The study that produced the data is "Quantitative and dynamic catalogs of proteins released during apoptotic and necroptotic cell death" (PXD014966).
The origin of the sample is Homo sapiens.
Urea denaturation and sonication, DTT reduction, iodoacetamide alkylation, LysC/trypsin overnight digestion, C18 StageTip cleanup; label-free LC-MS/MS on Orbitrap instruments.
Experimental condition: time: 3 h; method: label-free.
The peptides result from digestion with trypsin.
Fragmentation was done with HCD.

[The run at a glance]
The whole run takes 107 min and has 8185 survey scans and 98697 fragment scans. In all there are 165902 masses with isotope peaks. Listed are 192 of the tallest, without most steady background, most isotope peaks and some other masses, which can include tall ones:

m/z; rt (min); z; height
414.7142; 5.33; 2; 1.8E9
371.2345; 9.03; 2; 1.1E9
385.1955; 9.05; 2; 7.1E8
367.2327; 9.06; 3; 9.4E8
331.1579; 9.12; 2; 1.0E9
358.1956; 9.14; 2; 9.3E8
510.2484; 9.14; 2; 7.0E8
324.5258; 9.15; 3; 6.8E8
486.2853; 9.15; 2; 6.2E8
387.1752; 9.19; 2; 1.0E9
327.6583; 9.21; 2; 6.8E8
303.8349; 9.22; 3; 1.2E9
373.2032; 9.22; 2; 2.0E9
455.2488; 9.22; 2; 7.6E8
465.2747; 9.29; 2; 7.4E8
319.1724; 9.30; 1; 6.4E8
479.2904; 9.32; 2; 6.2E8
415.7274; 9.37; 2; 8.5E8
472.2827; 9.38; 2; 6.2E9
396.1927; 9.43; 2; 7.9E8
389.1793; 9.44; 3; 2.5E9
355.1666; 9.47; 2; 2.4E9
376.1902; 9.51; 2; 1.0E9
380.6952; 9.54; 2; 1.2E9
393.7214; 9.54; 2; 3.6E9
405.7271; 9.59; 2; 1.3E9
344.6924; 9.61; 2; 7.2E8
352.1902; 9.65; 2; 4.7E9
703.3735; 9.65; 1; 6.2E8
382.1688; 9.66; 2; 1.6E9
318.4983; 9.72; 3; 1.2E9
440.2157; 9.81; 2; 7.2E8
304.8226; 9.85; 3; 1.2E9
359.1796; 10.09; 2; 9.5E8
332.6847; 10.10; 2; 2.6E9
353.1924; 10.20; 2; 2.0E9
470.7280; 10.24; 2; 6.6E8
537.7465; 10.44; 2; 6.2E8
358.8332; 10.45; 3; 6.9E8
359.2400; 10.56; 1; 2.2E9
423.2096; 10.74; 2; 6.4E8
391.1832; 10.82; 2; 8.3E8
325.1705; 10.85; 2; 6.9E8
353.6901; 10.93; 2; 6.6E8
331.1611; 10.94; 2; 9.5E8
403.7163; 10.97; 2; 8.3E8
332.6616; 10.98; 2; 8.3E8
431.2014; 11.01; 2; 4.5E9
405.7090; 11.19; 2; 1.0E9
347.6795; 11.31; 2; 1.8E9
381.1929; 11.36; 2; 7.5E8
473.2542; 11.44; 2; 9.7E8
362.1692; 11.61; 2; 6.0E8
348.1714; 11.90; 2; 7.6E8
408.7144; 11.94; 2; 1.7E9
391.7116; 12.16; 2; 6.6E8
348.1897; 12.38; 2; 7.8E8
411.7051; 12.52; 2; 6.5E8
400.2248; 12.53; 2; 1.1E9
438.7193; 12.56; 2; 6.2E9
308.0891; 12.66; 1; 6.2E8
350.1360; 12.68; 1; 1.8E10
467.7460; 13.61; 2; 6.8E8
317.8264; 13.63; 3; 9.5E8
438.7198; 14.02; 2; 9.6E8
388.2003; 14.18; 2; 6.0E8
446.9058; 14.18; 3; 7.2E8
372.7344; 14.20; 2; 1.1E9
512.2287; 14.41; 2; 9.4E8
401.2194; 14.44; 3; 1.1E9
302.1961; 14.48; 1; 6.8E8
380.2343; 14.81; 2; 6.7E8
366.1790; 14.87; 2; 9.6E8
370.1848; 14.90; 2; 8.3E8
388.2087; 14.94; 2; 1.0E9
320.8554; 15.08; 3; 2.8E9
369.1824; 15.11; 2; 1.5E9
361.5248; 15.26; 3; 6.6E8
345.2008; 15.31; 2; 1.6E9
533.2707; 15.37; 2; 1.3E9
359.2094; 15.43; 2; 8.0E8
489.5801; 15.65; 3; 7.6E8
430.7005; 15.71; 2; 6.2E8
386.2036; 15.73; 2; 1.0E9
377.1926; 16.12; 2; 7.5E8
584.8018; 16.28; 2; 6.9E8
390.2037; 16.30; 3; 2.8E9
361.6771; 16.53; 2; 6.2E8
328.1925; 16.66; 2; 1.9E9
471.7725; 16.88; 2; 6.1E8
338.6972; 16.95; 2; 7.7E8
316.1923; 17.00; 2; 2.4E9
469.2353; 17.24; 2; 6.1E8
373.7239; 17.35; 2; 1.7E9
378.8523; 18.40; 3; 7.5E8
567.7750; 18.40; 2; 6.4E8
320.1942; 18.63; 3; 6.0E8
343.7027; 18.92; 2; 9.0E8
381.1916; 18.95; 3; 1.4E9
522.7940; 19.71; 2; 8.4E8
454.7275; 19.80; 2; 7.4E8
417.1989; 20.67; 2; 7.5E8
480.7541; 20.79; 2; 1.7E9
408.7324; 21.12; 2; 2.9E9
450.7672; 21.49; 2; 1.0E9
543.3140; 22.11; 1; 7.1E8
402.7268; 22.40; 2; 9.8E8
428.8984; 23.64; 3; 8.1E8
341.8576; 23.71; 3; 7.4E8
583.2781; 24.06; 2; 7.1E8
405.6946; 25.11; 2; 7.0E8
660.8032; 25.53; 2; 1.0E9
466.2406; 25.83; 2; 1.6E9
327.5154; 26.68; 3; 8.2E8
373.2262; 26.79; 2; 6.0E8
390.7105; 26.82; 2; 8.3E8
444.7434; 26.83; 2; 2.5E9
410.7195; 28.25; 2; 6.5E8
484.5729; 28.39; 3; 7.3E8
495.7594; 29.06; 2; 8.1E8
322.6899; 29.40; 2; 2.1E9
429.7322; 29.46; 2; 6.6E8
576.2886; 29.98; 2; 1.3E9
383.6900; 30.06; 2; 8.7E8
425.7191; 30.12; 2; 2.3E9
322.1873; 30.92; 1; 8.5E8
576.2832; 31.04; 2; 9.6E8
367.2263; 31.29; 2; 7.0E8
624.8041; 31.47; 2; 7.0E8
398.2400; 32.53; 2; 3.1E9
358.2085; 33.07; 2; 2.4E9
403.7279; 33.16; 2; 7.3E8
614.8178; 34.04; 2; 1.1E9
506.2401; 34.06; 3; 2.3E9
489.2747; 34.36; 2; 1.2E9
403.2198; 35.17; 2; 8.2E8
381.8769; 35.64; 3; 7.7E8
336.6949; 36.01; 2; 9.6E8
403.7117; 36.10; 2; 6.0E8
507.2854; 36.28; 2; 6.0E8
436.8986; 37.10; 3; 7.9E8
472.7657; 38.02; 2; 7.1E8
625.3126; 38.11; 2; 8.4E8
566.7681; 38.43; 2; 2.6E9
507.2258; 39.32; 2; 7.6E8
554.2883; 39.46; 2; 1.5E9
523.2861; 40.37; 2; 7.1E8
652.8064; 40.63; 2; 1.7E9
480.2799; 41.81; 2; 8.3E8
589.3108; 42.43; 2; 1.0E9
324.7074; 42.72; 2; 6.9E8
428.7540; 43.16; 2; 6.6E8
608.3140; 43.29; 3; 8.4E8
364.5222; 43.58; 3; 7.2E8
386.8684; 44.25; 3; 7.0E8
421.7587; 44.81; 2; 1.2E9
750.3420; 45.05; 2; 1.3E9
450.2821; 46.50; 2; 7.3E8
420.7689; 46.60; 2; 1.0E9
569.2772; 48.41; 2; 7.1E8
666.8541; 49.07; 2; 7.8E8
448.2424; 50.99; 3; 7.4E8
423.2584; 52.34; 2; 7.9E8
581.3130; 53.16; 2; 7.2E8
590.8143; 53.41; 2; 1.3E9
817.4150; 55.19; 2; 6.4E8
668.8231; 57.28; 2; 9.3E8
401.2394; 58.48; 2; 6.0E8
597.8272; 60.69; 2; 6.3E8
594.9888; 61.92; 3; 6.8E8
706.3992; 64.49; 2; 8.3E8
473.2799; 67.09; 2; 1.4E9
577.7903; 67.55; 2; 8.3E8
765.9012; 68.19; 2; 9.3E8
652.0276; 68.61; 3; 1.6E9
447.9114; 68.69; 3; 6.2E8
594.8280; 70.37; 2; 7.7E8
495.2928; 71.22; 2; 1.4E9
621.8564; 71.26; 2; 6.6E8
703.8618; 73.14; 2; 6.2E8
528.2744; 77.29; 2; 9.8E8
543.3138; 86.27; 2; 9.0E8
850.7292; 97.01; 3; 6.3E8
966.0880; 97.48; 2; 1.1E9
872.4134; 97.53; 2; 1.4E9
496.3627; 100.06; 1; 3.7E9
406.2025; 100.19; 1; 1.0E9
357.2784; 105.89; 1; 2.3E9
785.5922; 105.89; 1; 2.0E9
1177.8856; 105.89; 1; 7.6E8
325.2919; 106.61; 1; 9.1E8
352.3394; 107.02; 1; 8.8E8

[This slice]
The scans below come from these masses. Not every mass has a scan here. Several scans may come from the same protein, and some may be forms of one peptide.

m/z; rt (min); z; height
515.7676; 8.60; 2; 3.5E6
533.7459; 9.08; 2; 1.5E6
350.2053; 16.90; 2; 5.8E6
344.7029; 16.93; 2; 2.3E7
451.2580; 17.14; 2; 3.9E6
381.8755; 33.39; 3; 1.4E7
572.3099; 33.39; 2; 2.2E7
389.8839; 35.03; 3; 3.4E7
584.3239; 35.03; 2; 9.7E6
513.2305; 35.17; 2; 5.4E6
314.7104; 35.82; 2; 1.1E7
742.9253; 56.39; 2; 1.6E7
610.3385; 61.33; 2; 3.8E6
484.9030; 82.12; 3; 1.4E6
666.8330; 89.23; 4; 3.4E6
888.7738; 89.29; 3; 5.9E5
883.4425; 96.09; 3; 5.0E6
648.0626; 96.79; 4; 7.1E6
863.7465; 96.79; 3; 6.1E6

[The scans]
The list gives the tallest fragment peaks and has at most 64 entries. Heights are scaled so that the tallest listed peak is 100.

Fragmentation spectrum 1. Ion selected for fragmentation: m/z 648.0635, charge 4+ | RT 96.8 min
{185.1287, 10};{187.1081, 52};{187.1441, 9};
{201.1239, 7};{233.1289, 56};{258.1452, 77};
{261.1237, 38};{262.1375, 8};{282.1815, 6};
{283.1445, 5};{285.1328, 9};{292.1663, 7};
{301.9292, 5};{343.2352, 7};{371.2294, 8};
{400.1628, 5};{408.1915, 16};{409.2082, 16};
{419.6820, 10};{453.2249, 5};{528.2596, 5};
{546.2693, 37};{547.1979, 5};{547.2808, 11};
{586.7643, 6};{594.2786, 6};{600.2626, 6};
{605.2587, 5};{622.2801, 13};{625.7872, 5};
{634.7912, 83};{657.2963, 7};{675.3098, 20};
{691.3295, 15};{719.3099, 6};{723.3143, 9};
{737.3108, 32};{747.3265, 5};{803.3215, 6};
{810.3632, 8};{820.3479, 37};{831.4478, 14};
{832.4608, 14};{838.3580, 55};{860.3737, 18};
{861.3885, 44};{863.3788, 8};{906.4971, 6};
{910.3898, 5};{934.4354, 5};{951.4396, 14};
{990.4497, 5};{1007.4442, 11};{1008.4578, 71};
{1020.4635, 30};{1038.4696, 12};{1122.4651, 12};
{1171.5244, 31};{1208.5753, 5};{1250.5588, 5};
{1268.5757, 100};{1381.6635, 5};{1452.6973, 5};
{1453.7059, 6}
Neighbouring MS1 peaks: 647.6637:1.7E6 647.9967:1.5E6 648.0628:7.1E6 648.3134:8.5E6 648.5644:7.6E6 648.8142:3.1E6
Possible identities: {"KYSNEDTLSVALPYFWEHFDK": "confident"}
Source protein: Elongation factor 1-gamma (EEF1G, P26641)
What each peak is:
185.1287 → internal AL
187.1081 → internal SV
201.1239 → internal LS
233.1289 → internal PY-CO
258.1452 → internal SVA
261.1237 → internal PY
262.1375 → y2
282.1815 → internal ALP
285.1328 → internal HF
292.1663 → b2
371.2294 → internal LSVA
400.1628 → internal HFD
408.1915 → internal PYF
409.2082 → y3
419.6820 → b7++
528.2596 → y4-H2O
546.2693 → y4
605.2587 → b5-NH3
622.2801 → b5
625.7872 → y9-H2O++
634.7912 → y9++
657.2963 → y5-H2O
675.3098 → y5
691.3295 → y10++
723.3143 → internal PYFWE
737.3108 → b6
810.3632 → a7
820.3479 → b7-H2O
838.3580 → b7
860.3737 → internal PYFWEH
861.3885 → y6
951.4396 → b8
990.4497 → y7-H2O
1008.4578 → y7
1020.4635 → b9-H2O
1038.4696 → b9
1171.5244 → y8
1208.5753 → b11
1250.5588 → y9-H2O
1268.5757 → y9
1381.6635 → y10
1452.6973 → y11
1453.7059 → y11 13C

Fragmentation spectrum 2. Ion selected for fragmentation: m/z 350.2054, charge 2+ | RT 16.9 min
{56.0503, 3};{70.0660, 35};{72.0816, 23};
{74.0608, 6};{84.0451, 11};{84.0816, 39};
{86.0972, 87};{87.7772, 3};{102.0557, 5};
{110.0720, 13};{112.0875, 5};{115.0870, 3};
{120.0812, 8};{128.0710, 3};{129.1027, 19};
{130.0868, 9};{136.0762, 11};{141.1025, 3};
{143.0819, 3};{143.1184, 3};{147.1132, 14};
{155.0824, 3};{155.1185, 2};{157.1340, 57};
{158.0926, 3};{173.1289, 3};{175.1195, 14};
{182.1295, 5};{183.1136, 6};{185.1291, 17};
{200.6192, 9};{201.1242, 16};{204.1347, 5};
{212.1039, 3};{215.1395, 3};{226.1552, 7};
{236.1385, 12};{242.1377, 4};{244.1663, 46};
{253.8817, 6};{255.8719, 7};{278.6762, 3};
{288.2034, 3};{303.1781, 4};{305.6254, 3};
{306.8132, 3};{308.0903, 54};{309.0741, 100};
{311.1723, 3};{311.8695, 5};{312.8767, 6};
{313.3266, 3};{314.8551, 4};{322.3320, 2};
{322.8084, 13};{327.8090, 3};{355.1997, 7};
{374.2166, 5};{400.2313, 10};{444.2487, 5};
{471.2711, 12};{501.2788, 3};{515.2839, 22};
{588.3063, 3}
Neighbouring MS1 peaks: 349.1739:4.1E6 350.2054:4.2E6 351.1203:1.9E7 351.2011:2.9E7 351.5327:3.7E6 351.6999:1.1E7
Possible identities: {"ALAAEPK": "fairly confident"}
Source protein: Elongation factor 1-gamma (EEF1G, P26641)
What each peak is:
70.0660 → immonium P
84.0451 → immonium E-H2O
84.0816 → immonium K-NH3
86.0972 → immonium L/I
102.0557 → immonium E
129.1027 → y1-H2O
130.0868 → y1-NH3
147.1132 → y1
157.1340 → a2
185.1291 → b2
226.1552 → y2-H2O
244.1663 → y2
355.1997 → y3-H2O
444.2487 → y4
515.2839 → y5

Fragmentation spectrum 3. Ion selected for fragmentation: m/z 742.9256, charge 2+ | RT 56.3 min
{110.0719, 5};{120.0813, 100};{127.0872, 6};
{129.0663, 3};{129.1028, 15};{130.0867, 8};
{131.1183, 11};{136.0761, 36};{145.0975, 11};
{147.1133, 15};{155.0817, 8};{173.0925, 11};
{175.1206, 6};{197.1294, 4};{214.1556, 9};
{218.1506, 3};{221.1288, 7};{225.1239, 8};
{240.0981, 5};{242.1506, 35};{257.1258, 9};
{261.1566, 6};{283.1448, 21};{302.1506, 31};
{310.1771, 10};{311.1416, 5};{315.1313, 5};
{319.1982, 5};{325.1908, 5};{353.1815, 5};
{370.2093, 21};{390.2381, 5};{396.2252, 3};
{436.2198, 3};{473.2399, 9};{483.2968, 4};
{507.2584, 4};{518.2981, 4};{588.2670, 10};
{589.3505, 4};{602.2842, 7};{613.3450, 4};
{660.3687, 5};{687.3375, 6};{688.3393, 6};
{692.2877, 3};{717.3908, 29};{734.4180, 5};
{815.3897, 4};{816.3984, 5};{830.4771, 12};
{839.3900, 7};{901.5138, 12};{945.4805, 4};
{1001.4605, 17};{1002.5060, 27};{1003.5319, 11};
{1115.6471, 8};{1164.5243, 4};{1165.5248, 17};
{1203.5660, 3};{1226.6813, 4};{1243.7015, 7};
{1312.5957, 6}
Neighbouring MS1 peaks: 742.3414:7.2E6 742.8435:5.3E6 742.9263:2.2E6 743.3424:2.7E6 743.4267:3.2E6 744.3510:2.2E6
Possible identities: {"IQQLTALGAAQATAK": "confident"}
Source protein: Prefoldin subunit 5 (PFDN5, Q99471)
What each peak is:
129.1028 → y1-H2O
130.0867 → y1-NH3
147.1133 → y1
214.1556 → a2
218.1506 → y2
225.1239 → b2-NH3
242.1506 → b2
319.1982 → y3
353.1815 → b3-NH3
370.2093 → b3
390.2381 → y4
483.2968 → b4
518.2981 → y5
613.3450 → y13-H2O++
660.3687 → y7
717.3908 → y8
734.4180 → parent-NH3++
830.4771 → y9
901.5138 → y10
1115.6471 → y12
1226.6813 → y13-NH3
1243.7015 → y13
Likely also present: ATFYGEQVDYYK, charge 2, m/z 742.34; its peaks: b2 173.0925, y2 310.1771, y3 473.2399, y4 588.2670, y5 687.3375, y8 1001.4605, y9 1164.5243

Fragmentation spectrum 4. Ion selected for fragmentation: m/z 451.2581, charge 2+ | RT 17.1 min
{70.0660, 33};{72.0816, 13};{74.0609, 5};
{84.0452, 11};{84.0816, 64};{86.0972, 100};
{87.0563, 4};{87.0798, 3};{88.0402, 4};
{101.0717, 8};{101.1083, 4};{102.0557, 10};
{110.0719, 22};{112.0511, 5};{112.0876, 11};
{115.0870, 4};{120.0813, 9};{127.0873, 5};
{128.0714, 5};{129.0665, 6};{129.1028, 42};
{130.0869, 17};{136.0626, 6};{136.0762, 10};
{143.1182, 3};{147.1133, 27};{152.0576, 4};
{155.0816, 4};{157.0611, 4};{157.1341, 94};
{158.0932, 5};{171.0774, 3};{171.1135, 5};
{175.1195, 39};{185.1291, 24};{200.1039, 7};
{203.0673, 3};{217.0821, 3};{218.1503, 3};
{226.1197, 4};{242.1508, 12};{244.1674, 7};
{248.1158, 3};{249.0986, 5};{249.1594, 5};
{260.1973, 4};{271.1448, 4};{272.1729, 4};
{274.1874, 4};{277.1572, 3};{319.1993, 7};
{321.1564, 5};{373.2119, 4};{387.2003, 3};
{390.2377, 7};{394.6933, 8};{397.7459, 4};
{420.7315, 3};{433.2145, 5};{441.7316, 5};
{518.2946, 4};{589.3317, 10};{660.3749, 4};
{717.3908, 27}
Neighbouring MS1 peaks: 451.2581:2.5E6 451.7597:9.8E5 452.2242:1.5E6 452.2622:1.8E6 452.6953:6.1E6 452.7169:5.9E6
Compared with scan 3, the neutral mass is about 583.34 Da lighter. Recurring here: that scan's y1, y2, y3, y4, y5, y7 and y8.
Possible identities: {"ALGAAQATAK": "confident"}
Source protein: Prefoldin subunit 5 (PFDN5, Q99471)
What each peak is:
74.0609 → immonium T
84.0452 → immonium Q-NH3
84.0816 → immonium K-NH3
86.0972 → immonium L/I
101.0717 → immonium Q
101.1083 → immonium K
129.0665 → internal GA
129.1028 → y1-H2O
130.0869 → y1-NH3
143.1182 → internal LG-CO
147.1133 → y1
157.1341 → a2
171.1135 → internal LG
185.1291 → b2
200.1039 → internal AQ
218.1503 → y2
242.1508 → b3
319.1993 → y3
373.2119 → y4-NH3
390.2377 → y4
518.2946 → y5
589.3317 → y6
660.3749 → y7
717.3908 → y8

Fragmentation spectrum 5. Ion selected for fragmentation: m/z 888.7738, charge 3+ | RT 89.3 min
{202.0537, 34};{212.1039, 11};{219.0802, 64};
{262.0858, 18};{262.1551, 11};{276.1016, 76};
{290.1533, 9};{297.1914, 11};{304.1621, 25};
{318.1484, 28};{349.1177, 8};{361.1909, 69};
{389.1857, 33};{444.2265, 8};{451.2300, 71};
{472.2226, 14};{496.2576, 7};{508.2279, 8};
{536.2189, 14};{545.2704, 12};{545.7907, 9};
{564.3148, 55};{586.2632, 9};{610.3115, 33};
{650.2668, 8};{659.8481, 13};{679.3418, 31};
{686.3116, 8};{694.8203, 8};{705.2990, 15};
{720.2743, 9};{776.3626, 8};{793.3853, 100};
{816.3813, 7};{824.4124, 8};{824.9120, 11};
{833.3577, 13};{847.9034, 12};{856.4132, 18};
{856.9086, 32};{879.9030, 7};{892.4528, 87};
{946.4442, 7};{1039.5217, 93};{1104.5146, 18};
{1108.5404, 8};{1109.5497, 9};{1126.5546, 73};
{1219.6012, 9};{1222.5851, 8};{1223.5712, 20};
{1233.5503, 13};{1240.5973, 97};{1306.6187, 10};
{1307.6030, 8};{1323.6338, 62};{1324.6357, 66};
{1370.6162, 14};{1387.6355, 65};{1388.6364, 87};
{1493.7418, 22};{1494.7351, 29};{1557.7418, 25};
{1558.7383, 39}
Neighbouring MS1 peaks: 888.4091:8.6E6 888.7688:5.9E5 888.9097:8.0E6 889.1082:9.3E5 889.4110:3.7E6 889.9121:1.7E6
Possible identities: {"TM[Oxidation]HHLLLEVEVIEGTLQC[Carbamidomethyl]PESGR": "fairly confident"}
Source protein: Multifunctional methyltransferase subunit TRM112-like protein (TRMT112, Q9UI30)
What each peak is:
496.2576 → b8++
545.2704 → y5
545.7907 → b9++
610.3115 → b10++
659.8481 → b11++
705.2990 → y6
833.3577 → y7
946.4442 → y8
1104.5146 → y10
1233.5503 → y11
1557.7418 → y14-NH3
1558.7383 → y14-NH3 13C

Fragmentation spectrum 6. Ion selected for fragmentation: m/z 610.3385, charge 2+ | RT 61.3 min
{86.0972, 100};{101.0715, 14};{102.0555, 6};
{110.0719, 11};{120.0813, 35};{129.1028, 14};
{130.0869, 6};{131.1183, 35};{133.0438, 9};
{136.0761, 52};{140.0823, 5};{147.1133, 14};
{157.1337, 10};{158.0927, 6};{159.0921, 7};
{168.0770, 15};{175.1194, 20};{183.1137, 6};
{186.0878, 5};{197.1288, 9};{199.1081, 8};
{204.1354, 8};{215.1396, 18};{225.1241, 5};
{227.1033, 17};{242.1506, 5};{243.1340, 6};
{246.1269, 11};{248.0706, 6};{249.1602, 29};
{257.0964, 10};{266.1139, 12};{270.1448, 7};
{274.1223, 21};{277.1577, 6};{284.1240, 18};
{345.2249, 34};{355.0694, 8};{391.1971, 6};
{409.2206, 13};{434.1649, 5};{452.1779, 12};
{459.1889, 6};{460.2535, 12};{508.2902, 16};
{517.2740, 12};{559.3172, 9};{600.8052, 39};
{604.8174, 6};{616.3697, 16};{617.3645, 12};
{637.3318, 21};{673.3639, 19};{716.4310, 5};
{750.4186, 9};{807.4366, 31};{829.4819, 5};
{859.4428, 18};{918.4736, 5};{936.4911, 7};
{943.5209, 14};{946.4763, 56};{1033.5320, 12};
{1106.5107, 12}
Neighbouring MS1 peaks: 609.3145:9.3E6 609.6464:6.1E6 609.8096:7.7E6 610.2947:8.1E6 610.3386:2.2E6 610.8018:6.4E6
Possible identities: {"YLNNVVEQLK": "fairly confident"}
Source protein: Mitotic spindle assembly checkpoint protein MAD2A (MAD2L1, Q13257)
What each peak is:
86.0972 → immonium L/I
101.0715 → immonium Q
102.0555 → immonium E
129.1028 → y1-H2O
130.0869 → y1-NH3
136.0761 → immonium Y
147.1133 → y1
249.1602 → a2
277.1577 → b2
391.1971 → b3
616.3697 → y5
829.4819 → y7
943.5209 → y8
Likely also present: IC[Carbamidomethyl]SWNVDGLR, charge 2, m/z 610.30; its peaks: y1 175.1194, b2 274.1223, y3 345.2249, y4 460.2535, y6 673.3639, y7 859.4428, y8 946.4763, y9 1106.5107

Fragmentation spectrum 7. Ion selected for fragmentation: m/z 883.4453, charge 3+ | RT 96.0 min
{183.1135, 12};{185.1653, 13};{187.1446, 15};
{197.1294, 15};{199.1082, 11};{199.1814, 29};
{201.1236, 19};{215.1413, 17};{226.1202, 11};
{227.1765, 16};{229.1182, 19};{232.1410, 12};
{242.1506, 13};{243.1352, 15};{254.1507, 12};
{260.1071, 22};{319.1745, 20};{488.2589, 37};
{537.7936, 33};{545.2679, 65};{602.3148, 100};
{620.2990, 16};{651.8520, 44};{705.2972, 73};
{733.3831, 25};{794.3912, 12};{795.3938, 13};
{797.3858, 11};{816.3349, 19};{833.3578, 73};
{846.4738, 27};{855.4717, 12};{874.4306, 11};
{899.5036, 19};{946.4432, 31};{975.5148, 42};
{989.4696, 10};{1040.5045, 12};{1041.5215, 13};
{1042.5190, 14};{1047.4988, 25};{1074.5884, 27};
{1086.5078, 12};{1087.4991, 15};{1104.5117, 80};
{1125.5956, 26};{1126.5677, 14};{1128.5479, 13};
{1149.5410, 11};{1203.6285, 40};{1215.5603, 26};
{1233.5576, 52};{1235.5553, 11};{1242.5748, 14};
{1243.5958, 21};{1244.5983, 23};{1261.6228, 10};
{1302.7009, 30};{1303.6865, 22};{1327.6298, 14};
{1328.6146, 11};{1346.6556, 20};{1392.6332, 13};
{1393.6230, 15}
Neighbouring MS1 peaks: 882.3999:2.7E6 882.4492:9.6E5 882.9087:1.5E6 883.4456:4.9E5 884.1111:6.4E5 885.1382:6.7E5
Relative to scan 5, the neutral mass is about 15.99 Da lighter. Shared peaks include scan 5's y5, y6, y7, y8, y10 and y11. Shifted by that mass, divided by the ion's charge: that scan's b8++ to 488.2589, b9++ to 537.7936, b10++ to 602.3148, b11++ to 651.8520.
Possible identities: {"TMHHLLLEVEVIEGTLQC[Carbamidomethyl]PESGR": "confident"}
Source protein: Multifunctional methyltransferase subunit TRM112-like protein (TRMT112, Q9UI30)
What each peak is:
187.1446 → internal TL-CO
197.1294 → internal TL-H2O
199.1814 → internal LL-CO
201.1236 → internal EV-CO
215.1413 → internal TL
227.1765 → internal LL
229.1182 → internal EV
232.1410 → y2
242.1506 → internal LQ
243.1352 → internal LE
319.1745 → y3
488.2589 → b8++
537.7936 → b9++
545.2679 → y5
602.3148 → b10++
620.2990 → b5
651.8520 → b11++
705.2972 → y6
733.3831 → b6
816.3349 → y7-NH3
833.3578 → y7
846.4738 → b7
946.4432 → y8
975.5148 → b8
1047.4988 → y9
1074.5884 → b9
1086.5078 → y10-H2O
1087.4991 → y10-NH3
1104.5117 → y10
1203.6285 → b10
1215.5603 → y11-H2O
1233.5576 → y11
1302.7009 → b11
1328.6146 → y12-H2O
1346.6556 → y12

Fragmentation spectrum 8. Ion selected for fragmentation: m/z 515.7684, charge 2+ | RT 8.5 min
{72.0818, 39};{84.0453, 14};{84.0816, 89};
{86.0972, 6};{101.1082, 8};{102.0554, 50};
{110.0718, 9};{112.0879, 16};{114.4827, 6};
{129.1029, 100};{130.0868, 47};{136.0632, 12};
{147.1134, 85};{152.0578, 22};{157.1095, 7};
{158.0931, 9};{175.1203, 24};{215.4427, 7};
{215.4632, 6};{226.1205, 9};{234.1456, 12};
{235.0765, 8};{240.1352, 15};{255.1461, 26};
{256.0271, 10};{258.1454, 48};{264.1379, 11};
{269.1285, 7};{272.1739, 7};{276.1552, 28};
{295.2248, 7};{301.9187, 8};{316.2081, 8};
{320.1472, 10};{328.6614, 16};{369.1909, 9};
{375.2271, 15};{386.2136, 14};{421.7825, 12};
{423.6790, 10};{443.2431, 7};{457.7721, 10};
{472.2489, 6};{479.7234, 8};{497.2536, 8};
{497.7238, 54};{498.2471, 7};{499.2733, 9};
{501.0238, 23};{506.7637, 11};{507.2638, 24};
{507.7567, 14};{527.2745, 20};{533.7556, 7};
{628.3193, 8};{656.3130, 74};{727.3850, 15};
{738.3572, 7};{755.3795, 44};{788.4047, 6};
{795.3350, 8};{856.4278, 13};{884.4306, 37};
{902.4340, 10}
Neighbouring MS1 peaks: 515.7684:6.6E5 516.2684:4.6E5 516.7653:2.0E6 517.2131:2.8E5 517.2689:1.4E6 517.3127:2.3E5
Possible identities: {"RQNQEVEK": "fairly confident"}
Source protein: Tubulin-specific chaperone C (TBCC, Q15814)
What each peak is:
72.0818 → immonium V
84.0453 → immonium E-H2O
84.0816 → immonium K-NH3
101.1082 → immonium K
102.0554 → immonium E
112.0879 → immonium R-NH3
129.1029 → y1-H2O
130.0868 → y1-NH3
147.1134 → y1
258.1454 → y2-H2O
264.1379 → b4++
276.1552 → y2
320.1472 → b5-NH3++
328.6614 → b5++
369.1909 → b6-H2O++
375.2271 → y3
499.2733 → a4
506.7637 → parent-H2O++
507.2638 → parent-NH3++
527.2745 → b4
628.3193 → a5
656.3130 → b5
727.3850 → a6
738.3572 → b6-NH3
755.3795 → b6
856.4278 → y7-H2O
884.4306 → b7

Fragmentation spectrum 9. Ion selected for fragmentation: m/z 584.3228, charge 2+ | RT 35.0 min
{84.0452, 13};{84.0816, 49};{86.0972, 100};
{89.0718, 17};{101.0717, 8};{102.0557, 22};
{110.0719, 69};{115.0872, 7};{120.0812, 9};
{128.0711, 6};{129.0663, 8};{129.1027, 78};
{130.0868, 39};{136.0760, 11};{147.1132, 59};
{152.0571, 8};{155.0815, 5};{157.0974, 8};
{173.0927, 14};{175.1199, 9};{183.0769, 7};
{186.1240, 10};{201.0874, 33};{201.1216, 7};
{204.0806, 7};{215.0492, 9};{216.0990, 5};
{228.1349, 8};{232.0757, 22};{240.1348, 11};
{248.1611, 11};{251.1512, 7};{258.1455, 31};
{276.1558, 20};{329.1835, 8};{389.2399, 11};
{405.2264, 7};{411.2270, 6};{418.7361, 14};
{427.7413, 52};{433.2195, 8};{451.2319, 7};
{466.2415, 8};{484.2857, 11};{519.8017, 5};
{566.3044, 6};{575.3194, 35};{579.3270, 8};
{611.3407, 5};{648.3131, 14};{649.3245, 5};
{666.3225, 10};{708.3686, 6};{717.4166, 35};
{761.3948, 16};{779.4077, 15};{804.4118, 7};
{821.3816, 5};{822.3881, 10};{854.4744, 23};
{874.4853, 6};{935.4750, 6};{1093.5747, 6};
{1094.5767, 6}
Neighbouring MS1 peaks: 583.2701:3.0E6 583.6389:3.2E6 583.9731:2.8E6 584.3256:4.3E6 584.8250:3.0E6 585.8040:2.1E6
Possible identities: {"EAIHSQLLEK": "confident"}
Source protein: Prefoldin subunit 1 (PFDN1, O60925)
What each peak is:
84.0452 → immonium E-H2O
84.0816 → immonium K-NH3
86.0972 → immonium L/I
101.0717 → immonium Q
102.0557 → a1
110.0719 → immonium H
129.1027 → y1-H2O
130.0868 → y1-NH3
147.1132 → y1
173.0927 → a2
183.0769 → b2-H2O
201.0874 → b2
216.0990 → internal SQ
251.1512 → internal IH
258.1455 → y2-H2O
276.1558 → y2
329.1835 → internal SQL
389.2399 → y3
418.7361 → y7-H2O++
427.7413 → y7++
433.2195 → b4-H2O
451.2319 → b4
466.2415 → internal IHSQ
484.2857 → y8++
519.8017 → y9++
575.3194 → parent-H2O++
648.3131 → b6-H2O
666.3225 → b6
717.4166 → y6
761.3948 → b7-H2O
779.4077 → b7
854.4744 → y7
874.4853 → b8-H2O
Likely also present: AGVENGKPTHFTVYTK, charge 3, m/z 583.64; its peaks: b2 129.0663, b3 228.1349, y2 248.1611, y3 411.2270, y5 611.3407, y9 1093.5747

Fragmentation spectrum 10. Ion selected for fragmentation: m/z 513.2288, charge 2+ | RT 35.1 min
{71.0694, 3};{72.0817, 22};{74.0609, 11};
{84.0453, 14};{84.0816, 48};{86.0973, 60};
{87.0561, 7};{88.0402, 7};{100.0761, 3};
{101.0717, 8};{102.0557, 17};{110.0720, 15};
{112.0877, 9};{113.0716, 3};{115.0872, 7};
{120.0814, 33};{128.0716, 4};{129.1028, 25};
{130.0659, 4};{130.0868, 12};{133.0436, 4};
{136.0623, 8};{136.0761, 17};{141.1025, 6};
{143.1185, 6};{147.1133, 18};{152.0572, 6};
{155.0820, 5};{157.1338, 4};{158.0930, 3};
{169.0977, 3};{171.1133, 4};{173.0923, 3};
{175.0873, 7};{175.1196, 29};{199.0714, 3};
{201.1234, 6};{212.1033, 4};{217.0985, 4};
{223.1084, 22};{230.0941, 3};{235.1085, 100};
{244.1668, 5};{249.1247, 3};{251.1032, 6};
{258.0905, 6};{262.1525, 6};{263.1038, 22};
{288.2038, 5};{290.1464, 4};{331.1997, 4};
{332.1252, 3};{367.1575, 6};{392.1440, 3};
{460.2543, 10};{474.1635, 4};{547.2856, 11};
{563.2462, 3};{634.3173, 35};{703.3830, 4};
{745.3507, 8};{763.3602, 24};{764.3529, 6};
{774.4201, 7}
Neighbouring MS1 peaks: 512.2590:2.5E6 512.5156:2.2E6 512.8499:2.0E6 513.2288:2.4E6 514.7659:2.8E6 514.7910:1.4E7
Possible identities: {"DFESSGLDR": "confident"}
Source protein: Tubulin-specific chaperone C (TBCC, Q15814)
What each peak is:
84.0453 → immonium E-H2O
86.0973 → immonium L/I
88.0402 → a1
102.0557 → immonium E
112.0877 → immonium R-NH3
120.0814 → immonium F
143.1185 → internal GL-CO
158.0930 → y1-NH3
171.1133 → internal GL
175.1196 → y1
235.1085 → a2
263.1038 → b2
290.1464 → y2
392.1440 → b3
460.2543 → y4
547.2856 → y5
634.3173 → y6
745.3507 → y7-H2O
763.3602 → y7

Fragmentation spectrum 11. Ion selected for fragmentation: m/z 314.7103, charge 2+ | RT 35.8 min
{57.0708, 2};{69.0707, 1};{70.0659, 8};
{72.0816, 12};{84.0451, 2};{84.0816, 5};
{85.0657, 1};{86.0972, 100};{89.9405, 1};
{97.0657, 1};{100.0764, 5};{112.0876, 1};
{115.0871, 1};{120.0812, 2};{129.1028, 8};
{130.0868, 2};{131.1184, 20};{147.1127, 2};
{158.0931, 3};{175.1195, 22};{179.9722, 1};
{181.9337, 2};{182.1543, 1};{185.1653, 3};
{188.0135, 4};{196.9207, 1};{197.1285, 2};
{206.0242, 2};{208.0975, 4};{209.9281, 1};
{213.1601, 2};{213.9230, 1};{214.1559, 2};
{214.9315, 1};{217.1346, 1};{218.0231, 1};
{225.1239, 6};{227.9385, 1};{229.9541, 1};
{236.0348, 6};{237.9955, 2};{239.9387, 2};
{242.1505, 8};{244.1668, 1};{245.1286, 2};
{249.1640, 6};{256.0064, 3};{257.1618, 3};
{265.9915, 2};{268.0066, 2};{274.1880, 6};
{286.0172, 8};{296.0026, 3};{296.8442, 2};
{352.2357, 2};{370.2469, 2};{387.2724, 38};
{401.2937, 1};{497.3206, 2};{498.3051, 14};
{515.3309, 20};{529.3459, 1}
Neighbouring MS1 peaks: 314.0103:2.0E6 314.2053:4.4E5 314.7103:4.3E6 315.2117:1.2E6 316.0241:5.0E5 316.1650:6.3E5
Possible identities: unidentified

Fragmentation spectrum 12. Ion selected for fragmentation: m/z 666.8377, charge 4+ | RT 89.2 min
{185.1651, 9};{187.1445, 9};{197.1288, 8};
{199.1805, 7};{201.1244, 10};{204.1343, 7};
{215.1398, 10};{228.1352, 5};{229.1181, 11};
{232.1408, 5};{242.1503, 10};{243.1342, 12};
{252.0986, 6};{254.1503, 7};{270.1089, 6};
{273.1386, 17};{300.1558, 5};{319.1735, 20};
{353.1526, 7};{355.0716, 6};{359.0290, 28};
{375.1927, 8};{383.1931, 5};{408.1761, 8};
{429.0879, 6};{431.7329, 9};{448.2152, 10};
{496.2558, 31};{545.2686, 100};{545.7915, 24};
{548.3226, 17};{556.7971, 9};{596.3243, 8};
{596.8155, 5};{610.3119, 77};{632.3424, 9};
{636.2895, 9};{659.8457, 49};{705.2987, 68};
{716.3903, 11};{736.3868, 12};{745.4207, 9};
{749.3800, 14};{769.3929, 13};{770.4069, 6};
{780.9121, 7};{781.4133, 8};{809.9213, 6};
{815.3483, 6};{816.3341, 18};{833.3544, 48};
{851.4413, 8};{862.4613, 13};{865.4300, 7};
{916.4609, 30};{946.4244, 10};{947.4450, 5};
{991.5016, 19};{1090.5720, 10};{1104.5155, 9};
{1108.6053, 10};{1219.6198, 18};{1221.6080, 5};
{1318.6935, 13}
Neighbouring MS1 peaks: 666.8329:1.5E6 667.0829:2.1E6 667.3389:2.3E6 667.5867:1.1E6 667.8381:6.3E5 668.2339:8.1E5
The same neutral mass as scan 5, at another charge and at about the same time. Shared peaks include that scan's b8++, b9++, b10++, b11++, y5, y6, y7 and y10.
Possible identities: {"TM[Oxidation]HHLLLEVEVIEGTLQC[Carbamidomethyl]PESGR": "fairly confident"}
Source protein: Multifunctional methyltransferase subunit TRM112-like protein (TRMT112, Q9UI30)
What each peak is:
187.1445 → internal TL-CO
197.1288 → internal TL-H2O
201.1244 → internal EV-CO
215.1398 → internal TL
229.1181 → internal EV
232.1408 → y2
242.1503 → internal LQ
243.1342 → internal LE
273.1386 → y5++
300.1558 → internal IEG
319.1735 → y3
353.1526 → y6++
375.1927 → b6++
408.1761 → y7-H2O++
431.7329 → b7++
448.2152 → y4
496.2558 → b8++
545.2686 → y5
545.7915 → b9++
610.3119 → b10++
636.2895 → b5
659.8457 → b11++
705.2987 → y6
716.3903 → b12++
749.3800 → b6
780.9121 → b13++
781.4133 → b13++ 13C
815.3483 → y7-H2O
816.3341 → y7-NH3
833.3544 → y7
862.4613 → b7
991.5016 → b8
1090.5720 → b9
1104.5155 → y10
1219.6198 → b10
1318.6935 → b11

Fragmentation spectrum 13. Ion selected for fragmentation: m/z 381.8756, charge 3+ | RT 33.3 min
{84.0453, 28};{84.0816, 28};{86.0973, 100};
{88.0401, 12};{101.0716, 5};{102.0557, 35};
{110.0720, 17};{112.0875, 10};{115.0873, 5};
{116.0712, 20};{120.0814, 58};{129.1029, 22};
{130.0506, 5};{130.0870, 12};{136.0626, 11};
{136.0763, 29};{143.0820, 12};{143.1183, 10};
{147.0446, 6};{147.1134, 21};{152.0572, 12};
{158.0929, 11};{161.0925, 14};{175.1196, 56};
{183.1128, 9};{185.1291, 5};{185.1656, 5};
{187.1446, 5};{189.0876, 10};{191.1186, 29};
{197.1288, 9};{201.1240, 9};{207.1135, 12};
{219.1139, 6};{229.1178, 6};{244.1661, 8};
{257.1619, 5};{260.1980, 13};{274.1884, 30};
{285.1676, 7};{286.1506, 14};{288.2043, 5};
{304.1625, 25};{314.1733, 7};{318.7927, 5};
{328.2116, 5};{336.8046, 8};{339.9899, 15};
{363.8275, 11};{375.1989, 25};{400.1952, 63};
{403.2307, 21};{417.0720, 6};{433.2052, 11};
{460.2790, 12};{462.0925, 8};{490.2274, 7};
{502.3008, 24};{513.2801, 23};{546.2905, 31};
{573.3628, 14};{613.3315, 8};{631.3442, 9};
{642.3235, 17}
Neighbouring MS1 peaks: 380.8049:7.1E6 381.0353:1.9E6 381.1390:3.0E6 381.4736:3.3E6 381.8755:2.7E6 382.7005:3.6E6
Possible identities: {"RQDLEVEVR": "confident"}
Source protein: Extended synaptotagmin-2 (ESYT2, A0FGR8)
What each peak is:
84.0453 → immonium E-H2O
86.0973 → immonium L/I
88.0401 → immonium D
101.0716 → immonium Q
102.0557 → immonium E
112.0875 → immonium R-NH3
158.0929 → y1-NH3
175.1196 → y1
257.1619 → y2-NH3
274.1884 → y2
285.1676 → b2
400.1952 → b3
403.2307 → y3
502.3008 → y4
513.2801 → b4
613.3315 → y5-H2O
631.3442 → y5
642.3235 → b5

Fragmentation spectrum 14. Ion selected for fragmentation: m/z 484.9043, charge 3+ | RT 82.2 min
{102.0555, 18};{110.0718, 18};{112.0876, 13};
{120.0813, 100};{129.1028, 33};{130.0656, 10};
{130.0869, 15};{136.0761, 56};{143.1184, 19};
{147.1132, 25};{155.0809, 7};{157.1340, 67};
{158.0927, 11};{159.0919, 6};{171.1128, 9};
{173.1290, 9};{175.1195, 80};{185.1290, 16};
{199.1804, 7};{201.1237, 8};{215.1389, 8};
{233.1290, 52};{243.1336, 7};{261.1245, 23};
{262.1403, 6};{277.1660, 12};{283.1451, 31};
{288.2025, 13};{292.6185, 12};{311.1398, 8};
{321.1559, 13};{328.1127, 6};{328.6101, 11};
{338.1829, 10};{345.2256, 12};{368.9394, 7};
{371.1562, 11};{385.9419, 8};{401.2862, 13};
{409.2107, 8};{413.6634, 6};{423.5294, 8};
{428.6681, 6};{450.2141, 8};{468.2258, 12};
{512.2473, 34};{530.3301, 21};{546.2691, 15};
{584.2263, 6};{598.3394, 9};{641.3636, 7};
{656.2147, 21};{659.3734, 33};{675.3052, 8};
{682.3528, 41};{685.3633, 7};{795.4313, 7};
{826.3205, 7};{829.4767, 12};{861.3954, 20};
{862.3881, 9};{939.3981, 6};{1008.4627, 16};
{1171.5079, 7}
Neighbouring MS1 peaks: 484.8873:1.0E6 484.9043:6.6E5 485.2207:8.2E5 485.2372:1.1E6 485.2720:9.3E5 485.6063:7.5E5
Compared with scan 1, this peptide measures about 1136.53 Da lighter. Recurring here: that scan's y2, y3, y4, y5, y6, y7 and y8.
Possible identities: {"ALPYFWEHFDK": "confident"}
Source protein: Elongation factor 1-gamma (EEF1G, P26641)
What each peak is:
102.0555 → immonium E
110.0718 → immonium H
120.0813 → immonium F
129.1028 → y1-H2O
130.0869 → y1-NH3
136.0761 → immonium Y
147.1132 → y1
157.1340 → a2
159.0919 → immonium W
185.1290 → b2
262.1403 → y2
409.2107 → y3
423.5294 → y9+++
546.2691 → y4
675.3052 → y5
861.3954 → y6
1008.4627 → y7
1171.5079 → y8

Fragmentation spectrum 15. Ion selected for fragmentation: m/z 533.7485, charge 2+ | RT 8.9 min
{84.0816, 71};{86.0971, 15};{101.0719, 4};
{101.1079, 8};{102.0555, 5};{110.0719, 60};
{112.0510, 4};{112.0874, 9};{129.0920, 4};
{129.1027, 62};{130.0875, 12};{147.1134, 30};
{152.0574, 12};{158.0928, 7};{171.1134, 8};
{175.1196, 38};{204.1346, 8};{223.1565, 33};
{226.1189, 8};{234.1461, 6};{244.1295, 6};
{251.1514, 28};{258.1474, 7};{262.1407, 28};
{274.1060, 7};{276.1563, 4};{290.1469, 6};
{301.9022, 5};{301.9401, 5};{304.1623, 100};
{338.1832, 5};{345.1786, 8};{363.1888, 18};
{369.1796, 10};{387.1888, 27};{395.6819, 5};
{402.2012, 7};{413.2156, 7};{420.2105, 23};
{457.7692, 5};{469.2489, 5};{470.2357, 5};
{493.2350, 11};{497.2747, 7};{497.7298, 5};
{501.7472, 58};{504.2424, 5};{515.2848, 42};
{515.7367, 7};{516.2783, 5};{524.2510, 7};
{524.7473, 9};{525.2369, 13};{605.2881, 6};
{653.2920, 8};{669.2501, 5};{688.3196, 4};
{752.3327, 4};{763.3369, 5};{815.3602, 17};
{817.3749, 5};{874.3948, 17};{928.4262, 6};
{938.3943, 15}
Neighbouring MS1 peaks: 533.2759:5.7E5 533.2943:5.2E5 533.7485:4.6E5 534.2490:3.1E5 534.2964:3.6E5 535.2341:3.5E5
Possible identities: {"KGEM[Oxidation]TAEER": "fairly confident"}
Source protein: Probable ATP-dependent RNA helicase DDX27 (DDX27, Q96GQ7)
What each peak is:
84.0816 → immonium K-NH3
101.1079 → a1
102.0555 → immonium E
112.0874 → immonium R-NH3
158.0928 → y1-NH3
175.1196 → y1
304.1623 → y2
501.7472 → parent-CH4SO++
504.2424 → y4
524.7473 → parent-H2O++
525.2369 → parent-NH3++
605.2881 → y5
752.3327 → y6
763.3369 → b7
817.3749 → y7-CH4SO
874.3948 → y8-CH4SO
938.3943 → y8
Likely also present: HLSGEEHEK, charge 2, m/z 533.25; its peaks: y1 147.1134, b2 251.1514, y2 276.1563, b3 338.1832, y3 413.2156, b5 524.2510, b6 653.2920, y7 815.3602

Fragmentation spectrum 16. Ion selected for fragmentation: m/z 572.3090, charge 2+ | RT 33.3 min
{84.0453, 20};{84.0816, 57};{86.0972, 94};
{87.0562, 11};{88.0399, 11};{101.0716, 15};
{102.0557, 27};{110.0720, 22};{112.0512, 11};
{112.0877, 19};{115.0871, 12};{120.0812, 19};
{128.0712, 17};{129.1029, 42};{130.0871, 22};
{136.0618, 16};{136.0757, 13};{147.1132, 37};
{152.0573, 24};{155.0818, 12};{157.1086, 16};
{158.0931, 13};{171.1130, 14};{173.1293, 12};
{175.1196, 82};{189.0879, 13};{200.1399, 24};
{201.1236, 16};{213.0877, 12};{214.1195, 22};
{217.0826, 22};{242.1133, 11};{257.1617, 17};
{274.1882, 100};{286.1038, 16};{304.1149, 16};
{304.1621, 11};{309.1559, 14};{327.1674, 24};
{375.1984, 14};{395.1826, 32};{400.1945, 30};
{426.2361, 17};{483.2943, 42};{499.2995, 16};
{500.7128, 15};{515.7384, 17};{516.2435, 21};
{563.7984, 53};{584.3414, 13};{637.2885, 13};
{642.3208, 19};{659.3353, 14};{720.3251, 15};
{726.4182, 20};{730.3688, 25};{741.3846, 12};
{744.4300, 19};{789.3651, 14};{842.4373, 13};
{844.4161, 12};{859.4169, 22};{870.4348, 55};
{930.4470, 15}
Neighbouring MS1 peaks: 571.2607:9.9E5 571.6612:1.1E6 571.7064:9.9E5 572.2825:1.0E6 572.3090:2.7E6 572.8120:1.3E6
Same neutral mass as scan 13, in a different charge state and at about the same time. Shared peaks include scan 13's b3, b5, y1 and y2.
Possible identities: {"RQDLEVEVR": "confident"}
Source protein: Extended synaptotagmin-2 (ESYT2, A0FGR8)
What each peak is:
84.0453 → immonium E-H2O
86.0972 → immonium L/I
88.0399 → immonium D
101.0716 → immonium Q
102.0557 → immonium E
112.0877 → immonium R-NH3
157.1086 → y1-H2O
158.0931 → y1-NH3
175.1196 → y1
257.1617 → y2-NH3
274.1882 → y2
400.1945 → b3
563.7984 → parent-NH3++
642.3208 → b5
726.4182 → y6-H2O
741.3846 → b6
744.4300 → y6
842.4373 → a7
870.4348 → b7

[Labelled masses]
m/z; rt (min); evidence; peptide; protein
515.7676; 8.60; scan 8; RQNQEVEK; TBCC
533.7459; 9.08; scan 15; KGEM[Oxidation]TAEER; DDX27
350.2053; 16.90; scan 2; ALAAEPK; EEF1G
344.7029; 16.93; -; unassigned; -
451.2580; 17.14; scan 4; ALGAAQATAK; PFDN5
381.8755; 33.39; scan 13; RQDLEVEVR; ESYT2
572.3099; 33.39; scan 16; RQDLEVEVR; ESYT2
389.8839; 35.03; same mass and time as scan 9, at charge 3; EAIHSQLLEK; PFDN1
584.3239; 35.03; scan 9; EAIHSQLLEK; PFDN1
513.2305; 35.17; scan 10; DFESSGLDR; TBCC
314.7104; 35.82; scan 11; unassigned; -
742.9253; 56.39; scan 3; IQQLTALGAAQATAK; PFDN5
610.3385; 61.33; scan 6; YLNNVVEQLK; MAD2L1
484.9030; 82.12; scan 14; ALPYFWEHFDK; EEF1G
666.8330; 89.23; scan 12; TM[Oxidation]HHLLLEVEVIEGTLQC[Carbamidomethyl]PESGR; TRMT112
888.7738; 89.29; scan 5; TM[Oxidation]HHLLLEVEVIEGTLQC[Carbamidomethyl]PESGR; TRMT112
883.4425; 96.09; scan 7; TMHHLLLEVEVIEGTLQC[Carbamidomethyl]PESGR; TRMT112
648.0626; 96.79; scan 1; KYSNEDTLSVALPYFWEHFDK; EEF1G
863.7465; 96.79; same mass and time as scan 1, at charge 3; KYSNEDTLSVALPYFWEHFDK; EEF1G

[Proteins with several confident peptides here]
- Scans 1, 2 and 14: 3 peptides of Elongation factor 1-gamma (EEF1G, P26641). These scans cover residues 269-275 and 296-316 of its 437 residues.
- Scans 3 and 4: 2 peptides of Prefoldin subunit 5 (PFDN5, Q99471). These scans cover residues 139-153 of its 154 residues.
- Scans 8 and 10: 2 peptides of Tubulin-specific chaperone C (TBCC, Q15814). These scans cover residues 47-54 and 302-310 of its 346 residues.